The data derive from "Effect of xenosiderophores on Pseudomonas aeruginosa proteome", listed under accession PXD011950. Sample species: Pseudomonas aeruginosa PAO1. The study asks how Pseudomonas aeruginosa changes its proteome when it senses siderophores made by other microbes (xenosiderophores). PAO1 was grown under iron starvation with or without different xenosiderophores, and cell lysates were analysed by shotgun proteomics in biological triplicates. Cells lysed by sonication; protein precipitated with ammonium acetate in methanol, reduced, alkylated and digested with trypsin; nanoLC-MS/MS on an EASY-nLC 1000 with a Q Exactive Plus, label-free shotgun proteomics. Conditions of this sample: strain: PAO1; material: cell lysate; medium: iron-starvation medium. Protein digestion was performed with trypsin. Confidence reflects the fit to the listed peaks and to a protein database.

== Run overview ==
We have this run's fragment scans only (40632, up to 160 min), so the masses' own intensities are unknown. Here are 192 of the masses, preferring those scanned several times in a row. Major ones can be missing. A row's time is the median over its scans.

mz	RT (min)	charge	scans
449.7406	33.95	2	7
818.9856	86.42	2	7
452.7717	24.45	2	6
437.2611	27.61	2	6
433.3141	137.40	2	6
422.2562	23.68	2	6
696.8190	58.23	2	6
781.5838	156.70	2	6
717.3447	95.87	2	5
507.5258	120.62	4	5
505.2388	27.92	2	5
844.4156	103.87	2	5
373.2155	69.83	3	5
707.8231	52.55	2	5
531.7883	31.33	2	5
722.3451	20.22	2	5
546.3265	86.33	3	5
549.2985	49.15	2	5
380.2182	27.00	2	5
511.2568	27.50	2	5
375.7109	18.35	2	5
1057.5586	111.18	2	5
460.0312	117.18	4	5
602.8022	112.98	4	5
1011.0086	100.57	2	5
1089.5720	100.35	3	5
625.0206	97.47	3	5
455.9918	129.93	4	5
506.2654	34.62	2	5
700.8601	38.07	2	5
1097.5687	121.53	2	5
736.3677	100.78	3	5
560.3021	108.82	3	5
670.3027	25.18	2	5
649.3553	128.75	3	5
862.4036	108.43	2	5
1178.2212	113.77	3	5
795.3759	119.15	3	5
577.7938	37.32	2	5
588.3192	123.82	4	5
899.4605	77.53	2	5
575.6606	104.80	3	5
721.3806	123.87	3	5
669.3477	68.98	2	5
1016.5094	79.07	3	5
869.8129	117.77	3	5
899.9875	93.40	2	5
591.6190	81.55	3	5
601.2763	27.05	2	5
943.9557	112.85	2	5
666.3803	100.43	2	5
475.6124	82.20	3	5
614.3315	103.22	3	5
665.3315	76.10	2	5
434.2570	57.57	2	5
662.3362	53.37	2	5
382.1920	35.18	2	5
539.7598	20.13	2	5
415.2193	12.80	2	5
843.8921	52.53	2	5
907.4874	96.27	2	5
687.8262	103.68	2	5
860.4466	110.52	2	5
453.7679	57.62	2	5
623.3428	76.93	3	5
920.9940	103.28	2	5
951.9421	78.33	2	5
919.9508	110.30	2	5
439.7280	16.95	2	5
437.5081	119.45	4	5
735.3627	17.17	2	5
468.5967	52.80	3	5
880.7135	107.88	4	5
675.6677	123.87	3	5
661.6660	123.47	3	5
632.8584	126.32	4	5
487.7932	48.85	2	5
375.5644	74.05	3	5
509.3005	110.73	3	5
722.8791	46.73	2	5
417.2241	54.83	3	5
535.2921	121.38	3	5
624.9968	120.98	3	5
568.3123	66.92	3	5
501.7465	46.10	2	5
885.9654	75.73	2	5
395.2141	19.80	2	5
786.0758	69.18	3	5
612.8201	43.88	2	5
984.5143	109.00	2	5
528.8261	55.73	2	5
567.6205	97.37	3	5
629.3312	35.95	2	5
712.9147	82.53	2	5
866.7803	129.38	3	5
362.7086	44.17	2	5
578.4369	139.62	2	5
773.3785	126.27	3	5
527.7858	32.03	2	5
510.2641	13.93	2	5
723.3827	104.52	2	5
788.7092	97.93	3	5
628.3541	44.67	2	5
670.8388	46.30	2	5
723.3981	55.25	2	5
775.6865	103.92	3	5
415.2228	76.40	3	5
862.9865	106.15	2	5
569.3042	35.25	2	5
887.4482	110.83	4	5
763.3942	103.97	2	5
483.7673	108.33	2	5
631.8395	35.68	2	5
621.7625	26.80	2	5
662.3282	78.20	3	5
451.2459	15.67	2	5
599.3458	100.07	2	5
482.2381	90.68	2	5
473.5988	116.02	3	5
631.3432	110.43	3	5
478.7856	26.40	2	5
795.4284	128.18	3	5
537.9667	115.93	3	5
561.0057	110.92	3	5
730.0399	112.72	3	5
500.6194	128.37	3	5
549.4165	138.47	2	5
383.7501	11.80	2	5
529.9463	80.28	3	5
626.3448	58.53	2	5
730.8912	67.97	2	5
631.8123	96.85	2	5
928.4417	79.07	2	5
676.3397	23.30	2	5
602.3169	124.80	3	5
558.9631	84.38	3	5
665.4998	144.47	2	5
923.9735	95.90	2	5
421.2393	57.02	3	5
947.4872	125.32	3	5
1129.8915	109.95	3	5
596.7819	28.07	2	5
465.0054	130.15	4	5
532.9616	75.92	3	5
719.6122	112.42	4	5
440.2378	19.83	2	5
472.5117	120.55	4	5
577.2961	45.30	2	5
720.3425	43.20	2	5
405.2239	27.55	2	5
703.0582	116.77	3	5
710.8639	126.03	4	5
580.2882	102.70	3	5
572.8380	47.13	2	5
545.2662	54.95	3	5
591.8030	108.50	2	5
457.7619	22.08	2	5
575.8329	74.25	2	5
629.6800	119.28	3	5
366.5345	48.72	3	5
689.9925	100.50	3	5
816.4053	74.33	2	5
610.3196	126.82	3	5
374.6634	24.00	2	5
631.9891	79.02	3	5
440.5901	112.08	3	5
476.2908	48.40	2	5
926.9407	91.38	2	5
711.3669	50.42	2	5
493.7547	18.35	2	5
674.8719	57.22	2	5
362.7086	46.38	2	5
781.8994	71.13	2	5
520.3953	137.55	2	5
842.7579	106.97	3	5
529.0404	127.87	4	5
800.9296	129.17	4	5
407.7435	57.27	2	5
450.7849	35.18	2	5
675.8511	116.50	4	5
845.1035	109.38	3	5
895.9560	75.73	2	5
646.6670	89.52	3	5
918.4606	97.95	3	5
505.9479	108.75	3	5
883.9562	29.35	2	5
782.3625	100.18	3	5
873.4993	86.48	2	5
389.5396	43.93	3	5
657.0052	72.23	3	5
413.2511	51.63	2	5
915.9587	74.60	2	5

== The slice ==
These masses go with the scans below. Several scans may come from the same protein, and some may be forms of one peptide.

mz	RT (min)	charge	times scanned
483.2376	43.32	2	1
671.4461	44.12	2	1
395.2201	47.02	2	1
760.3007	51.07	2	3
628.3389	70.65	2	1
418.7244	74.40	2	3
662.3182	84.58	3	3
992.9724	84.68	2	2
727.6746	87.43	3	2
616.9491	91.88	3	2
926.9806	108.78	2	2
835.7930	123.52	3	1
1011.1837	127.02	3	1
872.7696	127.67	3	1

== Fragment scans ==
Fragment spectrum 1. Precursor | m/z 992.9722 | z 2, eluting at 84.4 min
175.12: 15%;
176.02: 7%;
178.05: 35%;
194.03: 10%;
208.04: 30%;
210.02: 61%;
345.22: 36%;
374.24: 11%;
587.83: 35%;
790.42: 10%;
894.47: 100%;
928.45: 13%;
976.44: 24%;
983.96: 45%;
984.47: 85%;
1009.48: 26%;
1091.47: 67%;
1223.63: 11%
Peak assignments:
175.12: y1
345.22: y3
894.47: y8
928.45: y16^2
976.44: b8
983.96: parent-H2O^2
984.47: parent-H2O^2 isotope
1009.48: y9
1091.47: b9
Hits:
1) ENQAYRVDDGVTYEGLR: good, 90%

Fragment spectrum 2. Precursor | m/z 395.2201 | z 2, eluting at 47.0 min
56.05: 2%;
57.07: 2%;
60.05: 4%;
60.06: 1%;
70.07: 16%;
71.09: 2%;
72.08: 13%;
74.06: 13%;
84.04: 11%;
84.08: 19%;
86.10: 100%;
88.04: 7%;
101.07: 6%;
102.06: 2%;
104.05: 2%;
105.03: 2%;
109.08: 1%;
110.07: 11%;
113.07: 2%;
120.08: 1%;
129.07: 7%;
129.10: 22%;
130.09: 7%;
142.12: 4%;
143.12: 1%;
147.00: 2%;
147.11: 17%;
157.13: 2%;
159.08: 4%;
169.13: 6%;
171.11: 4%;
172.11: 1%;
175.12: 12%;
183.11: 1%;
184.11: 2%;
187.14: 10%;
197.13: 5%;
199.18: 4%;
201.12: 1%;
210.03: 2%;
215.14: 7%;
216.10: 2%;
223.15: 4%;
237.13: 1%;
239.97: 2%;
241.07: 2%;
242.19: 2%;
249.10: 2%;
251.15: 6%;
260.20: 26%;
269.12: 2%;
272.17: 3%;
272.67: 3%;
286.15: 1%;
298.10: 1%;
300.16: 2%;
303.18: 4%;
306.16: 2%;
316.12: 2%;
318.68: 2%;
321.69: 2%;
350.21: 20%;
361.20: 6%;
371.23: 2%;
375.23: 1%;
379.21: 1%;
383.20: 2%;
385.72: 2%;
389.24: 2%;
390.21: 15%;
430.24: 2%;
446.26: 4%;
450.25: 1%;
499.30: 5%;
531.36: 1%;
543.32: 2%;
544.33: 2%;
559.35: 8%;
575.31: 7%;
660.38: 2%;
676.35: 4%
Peak assignments:
74.06: imm(T)
84.04: imm(E-H2O)
84.08: imm(K-NH3)
86.10: imm(L/I)
88.04: imm(D)
102.06: imm(E)
129.10: y1-H2O
130.09: y1-NH3
147.11: y1
187.14: a2
197.13: b2-H2O
215.14: b2
242.19: y2-H2O
260.20: y2
298.10: int. EAD-H2O
300.16: int. ADL
316.12: int. EAD
375.23: y3
446.26: y4
575.31: y5
676.35: y6
Hits:
1) LTEADLK: firm, 99%

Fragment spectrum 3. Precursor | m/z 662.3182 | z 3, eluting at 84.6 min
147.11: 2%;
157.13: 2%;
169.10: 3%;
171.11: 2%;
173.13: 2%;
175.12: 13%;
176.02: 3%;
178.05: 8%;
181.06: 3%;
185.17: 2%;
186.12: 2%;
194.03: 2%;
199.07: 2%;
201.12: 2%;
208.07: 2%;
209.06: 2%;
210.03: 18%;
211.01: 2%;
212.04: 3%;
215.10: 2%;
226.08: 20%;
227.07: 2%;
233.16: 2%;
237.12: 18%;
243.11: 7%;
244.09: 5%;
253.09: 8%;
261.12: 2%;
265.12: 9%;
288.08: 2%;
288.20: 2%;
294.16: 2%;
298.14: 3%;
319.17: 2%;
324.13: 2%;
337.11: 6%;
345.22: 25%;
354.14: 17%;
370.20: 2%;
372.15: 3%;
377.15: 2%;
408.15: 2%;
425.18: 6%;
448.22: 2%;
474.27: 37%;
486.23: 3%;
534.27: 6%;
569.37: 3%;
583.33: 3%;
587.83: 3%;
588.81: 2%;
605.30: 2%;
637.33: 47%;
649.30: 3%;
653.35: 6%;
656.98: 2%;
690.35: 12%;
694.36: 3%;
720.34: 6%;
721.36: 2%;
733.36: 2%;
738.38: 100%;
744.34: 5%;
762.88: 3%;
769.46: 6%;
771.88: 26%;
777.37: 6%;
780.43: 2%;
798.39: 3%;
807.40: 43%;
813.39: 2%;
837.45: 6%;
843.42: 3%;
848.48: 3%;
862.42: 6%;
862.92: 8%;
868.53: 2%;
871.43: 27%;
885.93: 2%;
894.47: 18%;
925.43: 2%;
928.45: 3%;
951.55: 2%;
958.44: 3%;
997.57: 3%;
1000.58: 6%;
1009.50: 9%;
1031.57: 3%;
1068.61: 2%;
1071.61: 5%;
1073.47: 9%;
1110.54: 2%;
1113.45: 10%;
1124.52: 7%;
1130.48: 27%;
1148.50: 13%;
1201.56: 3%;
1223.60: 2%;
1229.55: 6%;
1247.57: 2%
Same neutral mass as scan 1, at another charge and at about the same time. Recurring here: scan 1's y1, y3, y8, y9 and y16^2.
Peak assignments:
171.11: int. GL
173.13: int. VT-CO
175.12: y1
201.12: int. VT
215.10: int. VD
226.08: b2-H2O
227.07: b2-NH3
237.12: int. TY-CO
243.11: int. NQ
244.09: b2
265.12: int. TY
288.08: int. DDG
288.20: y2
319.17: y5^2
345.22: y3
354.14: b3-H2O
372.15: b3
425.18: b4-H2O
474.27: y4
486.23: int. RVDD
534.27: int. YRVD
637.33: y5
690.35: y12^2
738.38: y6
744.34: b6-H2O
762.88: y13-H2O^2
771.88: y13^2
798.39: y14-H2O^2
807.40: y14^2
837.45: y7
843.42: b7-H2O
862.42: y15-H2O^2
862.92: y15-NH3^2
871.43: y15^2
894.47: y8
928.45: y16^2
958.44: b8-H2O
1009.50: y9
1073.47: b9-H2O
1124.52: y10
1130.48: b10-H2O
1148.50: b10
1223.60: y11
1229.55: b11-H2O
1247.57: b11
Hits:
1) ENQAYRVDDGVTYEGLR: firm, 99%

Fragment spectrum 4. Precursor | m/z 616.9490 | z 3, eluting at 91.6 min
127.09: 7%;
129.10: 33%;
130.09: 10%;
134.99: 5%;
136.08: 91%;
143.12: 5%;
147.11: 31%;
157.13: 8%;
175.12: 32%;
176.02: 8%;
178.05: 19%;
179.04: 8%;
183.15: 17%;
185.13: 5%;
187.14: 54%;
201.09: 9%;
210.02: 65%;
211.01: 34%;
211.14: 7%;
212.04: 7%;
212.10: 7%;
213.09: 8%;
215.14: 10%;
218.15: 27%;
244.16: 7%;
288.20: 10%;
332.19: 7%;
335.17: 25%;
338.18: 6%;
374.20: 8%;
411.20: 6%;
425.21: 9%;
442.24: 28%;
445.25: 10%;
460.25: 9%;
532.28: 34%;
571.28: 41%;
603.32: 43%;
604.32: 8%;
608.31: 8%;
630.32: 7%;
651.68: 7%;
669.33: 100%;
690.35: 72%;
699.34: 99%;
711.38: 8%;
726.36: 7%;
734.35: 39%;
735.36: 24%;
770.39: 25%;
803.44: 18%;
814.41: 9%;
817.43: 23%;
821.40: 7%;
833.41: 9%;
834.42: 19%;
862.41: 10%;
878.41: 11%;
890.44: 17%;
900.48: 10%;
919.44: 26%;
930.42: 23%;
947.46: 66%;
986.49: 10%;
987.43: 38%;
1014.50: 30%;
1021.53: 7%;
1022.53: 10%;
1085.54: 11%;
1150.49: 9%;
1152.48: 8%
Peak assignments: none made
Hits: not identified
A peptide near this m/z would explain some peaks: YRAEVDVGGPLSASGNVR/3 at m/z 616.32, with y1 175.12, y4 445.25, y6 603.32, y7 690.35, b6 734.35, y8 803.44, b7 833.41, b8 890.44, b9 947.46

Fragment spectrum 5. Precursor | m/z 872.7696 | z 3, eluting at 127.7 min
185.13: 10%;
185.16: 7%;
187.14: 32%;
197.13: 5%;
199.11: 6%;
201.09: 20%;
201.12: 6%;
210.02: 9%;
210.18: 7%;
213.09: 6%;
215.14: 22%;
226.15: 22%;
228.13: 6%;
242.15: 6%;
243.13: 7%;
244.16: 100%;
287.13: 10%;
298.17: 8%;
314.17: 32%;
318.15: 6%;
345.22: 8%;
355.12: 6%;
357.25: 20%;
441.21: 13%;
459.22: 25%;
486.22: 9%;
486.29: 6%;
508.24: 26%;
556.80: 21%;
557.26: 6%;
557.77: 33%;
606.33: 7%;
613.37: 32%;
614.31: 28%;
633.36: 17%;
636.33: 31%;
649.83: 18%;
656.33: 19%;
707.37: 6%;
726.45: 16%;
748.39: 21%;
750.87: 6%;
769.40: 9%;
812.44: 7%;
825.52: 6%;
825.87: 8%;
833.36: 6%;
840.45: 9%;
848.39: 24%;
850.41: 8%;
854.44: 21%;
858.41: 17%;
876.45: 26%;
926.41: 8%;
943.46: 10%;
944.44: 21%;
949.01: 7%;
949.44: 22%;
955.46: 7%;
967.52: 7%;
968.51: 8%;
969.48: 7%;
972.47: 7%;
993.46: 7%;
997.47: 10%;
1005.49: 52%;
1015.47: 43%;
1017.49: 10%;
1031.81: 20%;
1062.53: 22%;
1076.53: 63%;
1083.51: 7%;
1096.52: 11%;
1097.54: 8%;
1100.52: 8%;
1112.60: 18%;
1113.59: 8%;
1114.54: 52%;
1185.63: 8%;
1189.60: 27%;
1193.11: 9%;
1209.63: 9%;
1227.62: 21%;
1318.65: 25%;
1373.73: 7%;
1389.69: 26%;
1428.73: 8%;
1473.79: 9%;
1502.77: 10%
Peak assignments:
185.13: int. LA
201.09: int. AE
215.14: int. EL-CO
226.15: y2-H2O
243.13: int. EL
244.16: y2
287.13: int. TGQ
314.17: int. LAE
357.25: y3
441.21: b5-H2O
459.22: b5
486.22: int. PSTAE
486.29: y4
557.26: int. PSTAEA
633.36: y5
748.39: y6
876.45: y7
944.44: b10
997.47: b11-H2O
1005.49: y8
1015.47: b11
1076.53: y9
1096.52: b12-H2O
1114.54: b12
1189.60: y10
1227.62: b13
1318.65: y11
1389.69: y12
1502.77: y13
Hits:
1) TATGQPSTAEAVLAELAEQDFELPK: firm, 99%

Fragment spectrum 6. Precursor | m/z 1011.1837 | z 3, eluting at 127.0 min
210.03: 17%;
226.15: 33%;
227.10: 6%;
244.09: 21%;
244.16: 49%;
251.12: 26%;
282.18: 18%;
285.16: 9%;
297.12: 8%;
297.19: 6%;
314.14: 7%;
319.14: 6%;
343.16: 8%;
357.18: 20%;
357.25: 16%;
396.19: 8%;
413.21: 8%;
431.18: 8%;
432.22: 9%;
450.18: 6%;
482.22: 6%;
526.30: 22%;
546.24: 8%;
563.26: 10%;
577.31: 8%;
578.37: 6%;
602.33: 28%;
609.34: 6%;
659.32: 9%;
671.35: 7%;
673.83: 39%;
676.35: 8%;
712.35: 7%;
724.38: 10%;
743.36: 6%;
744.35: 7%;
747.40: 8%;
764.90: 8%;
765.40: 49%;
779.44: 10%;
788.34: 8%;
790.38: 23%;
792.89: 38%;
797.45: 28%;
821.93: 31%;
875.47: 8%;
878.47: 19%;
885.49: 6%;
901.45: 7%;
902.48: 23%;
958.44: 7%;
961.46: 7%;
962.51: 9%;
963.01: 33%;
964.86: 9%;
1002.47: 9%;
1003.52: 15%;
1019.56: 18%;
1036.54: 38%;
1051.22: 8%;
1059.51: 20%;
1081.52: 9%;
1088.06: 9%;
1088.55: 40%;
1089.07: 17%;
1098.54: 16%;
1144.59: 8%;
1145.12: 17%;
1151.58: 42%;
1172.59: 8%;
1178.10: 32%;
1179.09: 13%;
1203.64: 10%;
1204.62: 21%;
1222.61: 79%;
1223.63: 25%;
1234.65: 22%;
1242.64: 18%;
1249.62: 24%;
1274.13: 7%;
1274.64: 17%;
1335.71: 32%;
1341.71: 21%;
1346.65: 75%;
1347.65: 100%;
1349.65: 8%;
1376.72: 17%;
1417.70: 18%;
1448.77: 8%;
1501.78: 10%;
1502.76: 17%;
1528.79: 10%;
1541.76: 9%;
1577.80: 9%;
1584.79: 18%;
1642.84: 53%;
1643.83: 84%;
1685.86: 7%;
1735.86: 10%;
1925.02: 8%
Peak assignments:
659.32: y5-H2O
744.35: b7
902.48: y7
1088.06: y21^2
1088.55: y9
1144.59: y22^2
1178.10: b24^2
1242.64: b25^2
1274.64: y11
1346.65: b13
1347.65: b13 isotope
1417.70: b14
1501.78: y14
1685.86: y16
Hits:
1) SLDGLQ[Deamidated]EIGFDGLAIGGLSVGEPKEEMIR: speculative, 25%
2) SLDGLQEIGFDGLAIGGLSVGEPKEEMIR with an M+1 precursor: speculative, 20%
3) none of these: tentative, 55%

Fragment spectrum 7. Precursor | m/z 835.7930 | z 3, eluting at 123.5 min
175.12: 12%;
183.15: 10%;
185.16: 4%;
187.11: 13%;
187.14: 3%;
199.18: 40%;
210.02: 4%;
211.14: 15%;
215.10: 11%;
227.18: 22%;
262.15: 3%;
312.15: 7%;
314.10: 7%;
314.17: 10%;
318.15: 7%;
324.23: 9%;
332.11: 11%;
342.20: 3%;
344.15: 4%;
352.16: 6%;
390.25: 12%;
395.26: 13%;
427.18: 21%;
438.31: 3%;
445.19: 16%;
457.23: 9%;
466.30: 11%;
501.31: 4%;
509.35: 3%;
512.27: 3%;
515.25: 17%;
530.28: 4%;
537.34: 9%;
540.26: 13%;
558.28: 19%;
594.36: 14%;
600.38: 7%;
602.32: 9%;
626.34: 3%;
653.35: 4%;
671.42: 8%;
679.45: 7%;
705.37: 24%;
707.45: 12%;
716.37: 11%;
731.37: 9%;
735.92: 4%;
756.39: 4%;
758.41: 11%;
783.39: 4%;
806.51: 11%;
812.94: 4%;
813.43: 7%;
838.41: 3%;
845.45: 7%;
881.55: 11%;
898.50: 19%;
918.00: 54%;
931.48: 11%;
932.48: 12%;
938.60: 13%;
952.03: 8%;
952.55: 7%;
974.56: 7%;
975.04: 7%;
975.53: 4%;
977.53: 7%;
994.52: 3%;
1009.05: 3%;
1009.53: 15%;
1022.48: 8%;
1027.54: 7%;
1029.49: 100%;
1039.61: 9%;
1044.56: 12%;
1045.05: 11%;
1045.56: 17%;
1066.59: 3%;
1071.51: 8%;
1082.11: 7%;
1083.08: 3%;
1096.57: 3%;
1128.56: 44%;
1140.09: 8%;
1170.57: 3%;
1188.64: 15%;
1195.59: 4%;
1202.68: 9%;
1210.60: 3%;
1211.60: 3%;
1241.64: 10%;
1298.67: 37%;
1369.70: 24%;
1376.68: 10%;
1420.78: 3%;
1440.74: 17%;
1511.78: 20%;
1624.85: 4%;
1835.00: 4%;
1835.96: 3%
Peak assignments:
175.12: y1
183.15: int. LP-CO
199.18: a2
211.14: int. LP
227.18: b2
262.15: y2
314.10: int. DDT-H2O
324.23: int. LPL
332.11: int. DDT
342.20: b3
344.15: int. LDD
390.25: y3
395.26: int. PLLA
445.19: int. LDDT
457.23: b4
466.30: int. PLLAA
515.25: y9^2
530.28: a5
537.34: int. PLLAAA
540.26: b5-H2O
558.28: b5
602.32: y5
653.35: b6-H2O
716.37: y6
756.39: y15^2
812.94: y16^2
813.43: y16^2 isotope
918.00: y18^2
1029.49: y9
1128.56: y10
1140.09: y22^2
1241.64: y11
1298.67: y12
1369.70: y13
1440.74: y14
1511.78: y15
1624.85: y16
1835.00: y18
Hits:
1) ILDDTLPLLAAAGIVPSENPDKSR: firm, 99%

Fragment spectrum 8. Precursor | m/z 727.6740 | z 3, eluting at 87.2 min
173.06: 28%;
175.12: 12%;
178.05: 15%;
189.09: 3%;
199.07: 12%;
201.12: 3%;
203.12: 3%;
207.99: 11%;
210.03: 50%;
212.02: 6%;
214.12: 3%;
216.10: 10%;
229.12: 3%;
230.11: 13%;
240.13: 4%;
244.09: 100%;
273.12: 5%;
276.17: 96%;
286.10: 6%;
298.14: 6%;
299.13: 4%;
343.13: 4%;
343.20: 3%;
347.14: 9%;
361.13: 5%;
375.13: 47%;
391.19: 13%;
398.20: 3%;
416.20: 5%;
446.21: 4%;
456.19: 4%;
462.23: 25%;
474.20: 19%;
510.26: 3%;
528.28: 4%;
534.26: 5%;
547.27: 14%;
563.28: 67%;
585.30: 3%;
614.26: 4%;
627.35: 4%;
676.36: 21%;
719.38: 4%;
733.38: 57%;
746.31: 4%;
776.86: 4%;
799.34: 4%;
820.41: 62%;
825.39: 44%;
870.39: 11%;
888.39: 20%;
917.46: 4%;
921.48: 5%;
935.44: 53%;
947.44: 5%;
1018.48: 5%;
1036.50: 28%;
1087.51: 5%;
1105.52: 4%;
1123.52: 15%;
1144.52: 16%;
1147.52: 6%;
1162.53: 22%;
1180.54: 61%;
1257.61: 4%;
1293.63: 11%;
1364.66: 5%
Peak assignments:
173.06: b2
175.12: y1
189.09: int. ST
216.10: a3
230.11: int. SAA
244.09: b3
273.12: int. GQS
276.17: y2
343.20: int. SAAL
347.14: a4
361.13: int. GSTD
375.13: b4
391.19: y3
416.20: int. MVGQ
446.21: a5
456.19: b5-H2O
462.23: y4
474.20: b5
563.28: y5
676.36: y6
733.38: y7
746.31: b8
799.34: b9-H2O
820.41: y8
888.39: b10
935.44: y9
1018.48: y10-H2O
1036.50: y10
1105.52: y11-H2O
1123.52: y11
1162.53: y12-H2O
1180.54: y12
1293.63: y13
1364.66: y14
Hits:
1) DGAMVGQSAALGSTDSGLTADTR: firm, 99%

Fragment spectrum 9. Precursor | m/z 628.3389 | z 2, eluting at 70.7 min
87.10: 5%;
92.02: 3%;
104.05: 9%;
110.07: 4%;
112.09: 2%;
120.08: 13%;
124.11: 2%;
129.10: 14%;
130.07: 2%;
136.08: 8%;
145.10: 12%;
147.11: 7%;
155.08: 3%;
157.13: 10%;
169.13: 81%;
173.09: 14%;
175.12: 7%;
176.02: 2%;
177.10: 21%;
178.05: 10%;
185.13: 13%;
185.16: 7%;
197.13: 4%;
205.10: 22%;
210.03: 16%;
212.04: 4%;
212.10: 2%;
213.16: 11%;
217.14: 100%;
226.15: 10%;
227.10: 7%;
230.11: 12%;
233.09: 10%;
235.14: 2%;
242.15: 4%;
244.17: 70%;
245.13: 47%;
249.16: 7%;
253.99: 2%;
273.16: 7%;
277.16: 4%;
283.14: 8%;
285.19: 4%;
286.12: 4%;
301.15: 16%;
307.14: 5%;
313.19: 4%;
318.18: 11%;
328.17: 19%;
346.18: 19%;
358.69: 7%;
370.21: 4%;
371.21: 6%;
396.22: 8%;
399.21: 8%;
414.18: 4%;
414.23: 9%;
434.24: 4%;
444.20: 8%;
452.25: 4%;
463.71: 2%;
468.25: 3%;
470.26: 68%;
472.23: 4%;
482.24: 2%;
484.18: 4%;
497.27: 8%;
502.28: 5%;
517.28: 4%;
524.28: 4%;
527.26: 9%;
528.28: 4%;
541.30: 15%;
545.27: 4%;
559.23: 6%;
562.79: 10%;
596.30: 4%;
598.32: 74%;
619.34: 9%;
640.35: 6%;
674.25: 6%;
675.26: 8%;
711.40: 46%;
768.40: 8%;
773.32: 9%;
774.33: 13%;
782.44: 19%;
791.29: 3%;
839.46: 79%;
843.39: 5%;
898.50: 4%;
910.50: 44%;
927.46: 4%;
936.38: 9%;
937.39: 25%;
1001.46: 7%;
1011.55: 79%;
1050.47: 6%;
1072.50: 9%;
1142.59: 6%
Peak assignments:
104.05: imm(M)
129.10: y1-H2O
145.10: int. TA-CO
147.11: y1
155.08: int. TA-H2O
157.13: int. AI-CO
173.09: int. TA
185.13: int. AI
212.10: int. TAG-H2O
217.14: a2
226.15: y2-H2O
227.10: int. PE
230.11: int. TAG
233.09: int. MT
242.15: int. GAI
244.17: y2
245.13: b2
301.15: int. TAGA
313.19: int. AGAI
318.18: a3
328.17: b3-H2O
346.18: b3
399.21: b4-H2O
452.25: y4-H2O
470.26: y4
497.27: y11-H2O^2
517.28: a6
527.26: b6-H2O
541.30: y5
545.27: b6
562.79: y12-H2O^2
598.32: y6
619.34: parent-H2O^2
640.35: b7-H2O
711.40: y7
782.44: y8
839.46: y9
910.50: y10
1011.55: y11
1142.59: y12
Hits:
1) LMTAGAIGAPEPK: firm, 99%
Apparently also in the isolation window: GFIYVDDHC[Carbamidomethyl]K/2 at m/z 627.28, with b2 205.10, y2 307.14, y3 444.20, y4 559.23, y5 674.25, y6 773.32

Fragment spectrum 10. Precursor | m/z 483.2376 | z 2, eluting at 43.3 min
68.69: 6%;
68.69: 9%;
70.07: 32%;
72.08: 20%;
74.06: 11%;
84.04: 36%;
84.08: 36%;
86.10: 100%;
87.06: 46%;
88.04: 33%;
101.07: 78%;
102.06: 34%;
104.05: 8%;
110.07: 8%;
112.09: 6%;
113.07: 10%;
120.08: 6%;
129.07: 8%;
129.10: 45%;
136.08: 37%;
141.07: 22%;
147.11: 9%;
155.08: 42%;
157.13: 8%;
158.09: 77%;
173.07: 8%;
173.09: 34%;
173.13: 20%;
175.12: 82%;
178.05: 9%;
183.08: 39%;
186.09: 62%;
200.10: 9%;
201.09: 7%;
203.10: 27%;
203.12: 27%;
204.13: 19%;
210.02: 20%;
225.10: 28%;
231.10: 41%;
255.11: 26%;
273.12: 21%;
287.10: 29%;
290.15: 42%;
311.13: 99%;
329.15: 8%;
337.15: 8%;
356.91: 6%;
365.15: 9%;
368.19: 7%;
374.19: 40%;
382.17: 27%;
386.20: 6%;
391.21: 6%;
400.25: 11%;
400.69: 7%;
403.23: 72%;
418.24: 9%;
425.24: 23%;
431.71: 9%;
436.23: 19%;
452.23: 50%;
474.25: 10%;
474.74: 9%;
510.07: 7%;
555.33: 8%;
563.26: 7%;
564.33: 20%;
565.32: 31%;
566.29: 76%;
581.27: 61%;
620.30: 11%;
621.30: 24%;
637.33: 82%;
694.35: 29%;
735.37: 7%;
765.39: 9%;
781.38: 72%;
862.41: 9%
Peak assignments:
84.04: imm(E-H2O)
86.10: imm(L/I)
88.04: imm(D)
101.07: imm(Q)
102.06: a1
112.09: imm(R-NH3)
136.08: imm(Y)
158.09: y1-NH3
173.09: a2
175.12: y1
183.08: b2-H2O
200.10: int. AQ
201.09: b2
273.12: y2-NH3
290.15: y2
311.13: b3-H2O
329.15: b3
374.19: y6-H2O^2
382.17: b4-H2O
386.20: y3-NH3
403.23: y3
566.29: y4
620.30: y5-NH3
637.33: y5
765.39: y6
Hits:
1) EAQAYIDR: firm, 99%
Apparently also in the isolation window: NASIEGGYR/2 at m/z 483.74, with b2 186.09, y4 452.23, y5 581.27, y6 694.35, y7 781.38

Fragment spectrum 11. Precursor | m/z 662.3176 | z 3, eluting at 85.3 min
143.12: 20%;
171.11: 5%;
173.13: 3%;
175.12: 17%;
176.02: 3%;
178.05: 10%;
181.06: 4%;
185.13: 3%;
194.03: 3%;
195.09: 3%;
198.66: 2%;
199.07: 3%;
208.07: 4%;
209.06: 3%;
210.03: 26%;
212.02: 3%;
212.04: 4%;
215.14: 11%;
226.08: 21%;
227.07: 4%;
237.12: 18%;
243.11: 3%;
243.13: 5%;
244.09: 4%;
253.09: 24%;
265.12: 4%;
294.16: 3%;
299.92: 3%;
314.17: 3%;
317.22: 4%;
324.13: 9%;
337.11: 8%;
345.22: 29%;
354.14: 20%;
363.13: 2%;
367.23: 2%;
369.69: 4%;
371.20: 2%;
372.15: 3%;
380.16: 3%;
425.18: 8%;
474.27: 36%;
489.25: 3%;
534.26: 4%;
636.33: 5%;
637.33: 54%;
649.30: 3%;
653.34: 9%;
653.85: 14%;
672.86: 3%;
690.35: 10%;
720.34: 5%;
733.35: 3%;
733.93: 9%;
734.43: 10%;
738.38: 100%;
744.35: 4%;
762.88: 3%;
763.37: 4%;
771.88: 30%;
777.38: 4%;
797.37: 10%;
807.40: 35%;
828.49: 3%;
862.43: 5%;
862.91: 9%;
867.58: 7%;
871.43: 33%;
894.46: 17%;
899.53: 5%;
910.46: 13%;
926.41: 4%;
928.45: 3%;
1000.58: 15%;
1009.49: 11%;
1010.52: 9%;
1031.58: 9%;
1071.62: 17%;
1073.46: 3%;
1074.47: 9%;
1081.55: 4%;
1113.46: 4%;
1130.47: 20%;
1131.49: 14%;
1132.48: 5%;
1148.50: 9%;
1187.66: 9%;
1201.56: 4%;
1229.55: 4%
The same neutral mass as scan 1, in a different charge state. Shared peaks include scan 1's y1, y3, y8, y9 and y16^2.
Peak assignments:
143.12: int. GL-CO
171.11: int. GL
175.12: y1
226.08: b2-H2O
227.07: b2-NH3
237.12: int. TY-CO
243.11: int. NQ
244.09: b2
265.12: int. TY
345.22: y3
354.14: b3-H2O
369.69: y6^2
372.15: b3
425.18: b4-H2O
474.27: y4
534.26: int. YRVD
637.33: y5
690.35: y12^2
738.38: y6
744.35: b6-H2O
762.88: y13-H2O^2
763.37: y13-NH3^2
771.88: y13^2
807.40: y14^2
862.43: y15-H2O^2
862.91: y15-NH3^2
871.43: y15^2
894.46: y8
928.45: y16^2
1009.49: y9
1073.46: b9-H2O
1148.50: b10
1229.55: b11-H2O
Hits:
1) ENQAYRVDDGVTYEGLR: firm, 99%

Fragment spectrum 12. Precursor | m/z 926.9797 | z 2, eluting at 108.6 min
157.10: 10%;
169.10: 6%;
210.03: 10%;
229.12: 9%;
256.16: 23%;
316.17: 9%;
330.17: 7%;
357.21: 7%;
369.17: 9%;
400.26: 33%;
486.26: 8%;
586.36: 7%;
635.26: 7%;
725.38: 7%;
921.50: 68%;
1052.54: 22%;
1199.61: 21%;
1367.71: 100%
Peak assignments:
157.10: b2
169.10: int. PA
229.12: int. VE
256.16: b3
316.17: int. PAF
330.17: int. VET
486.26: b5
725.38: y7
921.50: y9
1052.54: y10
1199.61: y11
1367.71: y13
Hits:
1) GVVETPAFMPVGTYGTVK: good, 90%

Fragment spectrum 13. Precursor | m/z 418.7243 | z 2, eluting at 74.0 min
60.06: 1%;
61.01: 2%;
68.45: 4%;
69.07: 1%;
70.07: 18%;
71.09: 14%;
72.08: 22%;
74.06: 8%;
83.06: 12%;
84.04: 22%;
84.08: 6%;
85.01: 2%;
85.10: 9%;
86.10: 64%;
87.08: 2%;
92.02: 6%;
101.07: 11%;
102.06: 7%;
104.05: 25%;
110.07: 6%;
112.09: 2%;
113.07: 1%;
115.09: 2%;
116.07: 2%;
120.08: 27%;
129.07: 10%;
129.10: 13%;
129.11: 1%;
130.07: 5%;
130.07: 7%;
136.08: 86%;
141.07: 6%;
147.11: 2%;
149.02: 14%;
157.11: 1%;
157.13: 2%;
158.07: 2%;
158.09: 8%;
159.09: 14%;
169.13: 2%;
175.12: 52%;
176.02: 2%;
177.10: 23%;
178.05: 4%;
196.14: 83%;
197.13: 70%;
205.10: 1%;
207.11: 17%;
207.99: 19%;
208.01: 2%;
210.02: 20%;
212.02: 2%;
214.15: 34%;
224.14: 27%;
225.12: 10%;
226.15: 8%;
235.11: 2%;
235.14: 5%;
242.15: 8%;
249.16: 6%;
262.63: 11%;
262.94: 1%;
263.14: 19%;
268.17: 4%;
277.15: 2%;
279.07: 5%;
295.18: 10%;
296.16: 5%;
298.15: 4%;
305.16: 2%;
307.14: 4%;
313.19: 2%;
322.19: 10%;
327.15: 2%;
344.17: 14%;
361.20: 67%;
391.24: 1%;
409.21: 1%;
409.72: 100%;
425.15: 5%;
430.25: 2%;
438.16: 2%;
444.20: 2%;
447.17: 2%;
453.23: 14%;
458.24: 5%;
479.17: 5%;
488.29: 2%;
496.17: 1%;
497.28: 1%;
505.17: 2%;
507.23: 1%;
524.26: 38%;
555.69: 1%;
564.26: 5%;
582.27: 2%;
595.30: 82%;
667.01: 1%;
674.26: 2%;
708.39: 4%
Peak assignments: none made
Hits: none found

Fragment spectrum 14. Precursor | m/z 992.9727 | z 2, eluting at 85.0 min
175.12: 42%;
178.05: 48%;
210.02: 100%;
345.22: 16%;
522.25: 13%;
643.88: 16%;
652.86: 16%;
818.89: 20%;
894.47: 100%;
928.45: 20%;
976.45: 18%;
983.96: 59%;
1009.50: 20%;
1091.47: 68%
Same neutral mass as scan 11, in a different charge state and at about the same time. The peaks in common include scan 11's y1, y3, y8, y9 and y16^2.
Peak assignments:
175.12: y1
345.22: y3
894.47: y8
928.45: y16^2
976.45: b8
983.96: parent-H2O^2
1009.50: y9
1091.47: b9
Hits:
1) ENQAYRVDDGVTYEGLR: good, 90%

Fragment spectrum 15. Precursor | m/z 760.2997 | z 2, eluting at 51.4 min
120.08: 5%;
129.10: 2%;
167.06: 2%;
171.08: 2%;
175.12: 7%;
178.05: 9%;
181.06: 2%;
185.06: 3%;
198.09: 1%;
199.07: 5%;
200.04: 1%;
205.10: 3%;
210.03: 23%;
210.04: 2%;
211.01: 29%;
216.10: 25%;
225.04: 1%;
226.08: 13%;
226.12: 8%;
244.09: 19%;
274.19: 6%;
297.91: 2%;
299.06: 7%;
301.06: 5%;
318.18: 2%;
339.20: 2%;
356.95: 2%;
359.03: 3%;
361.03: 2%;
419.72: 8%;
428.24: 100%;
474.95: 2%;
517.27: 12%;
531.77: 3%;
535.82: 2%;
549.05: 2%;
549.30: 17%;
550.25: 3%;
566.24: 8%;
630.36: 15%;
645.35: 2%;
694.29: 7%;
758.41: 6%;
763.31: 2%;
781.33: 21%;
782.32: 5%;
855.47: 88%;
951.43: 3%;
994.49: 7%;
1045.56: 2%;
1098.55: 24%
Peak assignments: none made
Hits: no peptide assigned

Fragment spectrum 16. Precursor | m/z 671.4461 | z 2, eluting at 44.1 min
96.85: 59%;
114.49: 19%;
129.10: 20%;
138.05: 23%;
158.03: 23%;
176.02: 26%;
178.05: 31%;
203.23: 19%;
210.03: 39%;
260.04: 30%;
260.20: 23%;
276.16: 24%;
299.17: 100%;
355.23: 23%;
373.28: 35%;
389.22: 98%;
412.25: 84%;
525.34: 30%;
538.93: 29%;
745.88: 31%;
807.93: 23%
Peak assignments: none made
Hits: not identified

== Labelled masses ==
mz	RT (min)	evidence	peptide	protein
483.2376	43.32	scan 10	EAQAYIDR	polA
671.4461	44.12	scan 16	no label	-
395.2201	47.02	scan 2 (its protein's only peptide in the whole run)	LTEADLK	dsbE (rests on one peptide)
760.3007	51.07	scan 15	no label	-
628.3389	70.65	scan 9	LMTAGAIGAPEPK	hisG
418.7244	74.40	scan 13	no label	-
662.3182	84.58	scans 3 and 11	ENQAYRVDDGVTYEGLR	chiC
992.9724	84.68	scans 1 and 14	ENQAYRVDDGVTYEGLR	chiC
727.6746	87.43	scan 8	DGAMVGQSAALGSTDSGLTADTR	chiC
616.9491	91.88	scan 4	no label	-
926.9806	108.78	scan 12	GVVETPAFMPVGTYGTVK	tgt
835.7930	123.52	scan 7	ILDDTLPLLAAAGIVPSENPDKSR	hisG
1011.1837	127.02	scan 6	SLDGLQ[Deamidated]EIGFDGLAIGGLSVGEPKEEMIR (only a guess)	tgt, if the peptide is right
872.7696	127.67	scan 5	TATGQPSTAEAVLAELAEQDFELPK	polA

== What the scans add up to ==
- Scans 1, 3, 8, 11 and 14: 2 peptides of chitinase (chiC, Q9I1H5). These scans cover residues 380-402 and 441-457 of its 483 residues.
- Scans 5 and 10: 2 peptides of DNA polymerase I (polA, Q9HT80). These scans cover residues 586-610 and 768-775 of its 913 residues.
- Scans 7 and 9: 2 peptides of ATP phosphoribosyltransferase (hisG, Q9HVW8). These scans cover residues 11-34 and 95-107 of its 211 residues.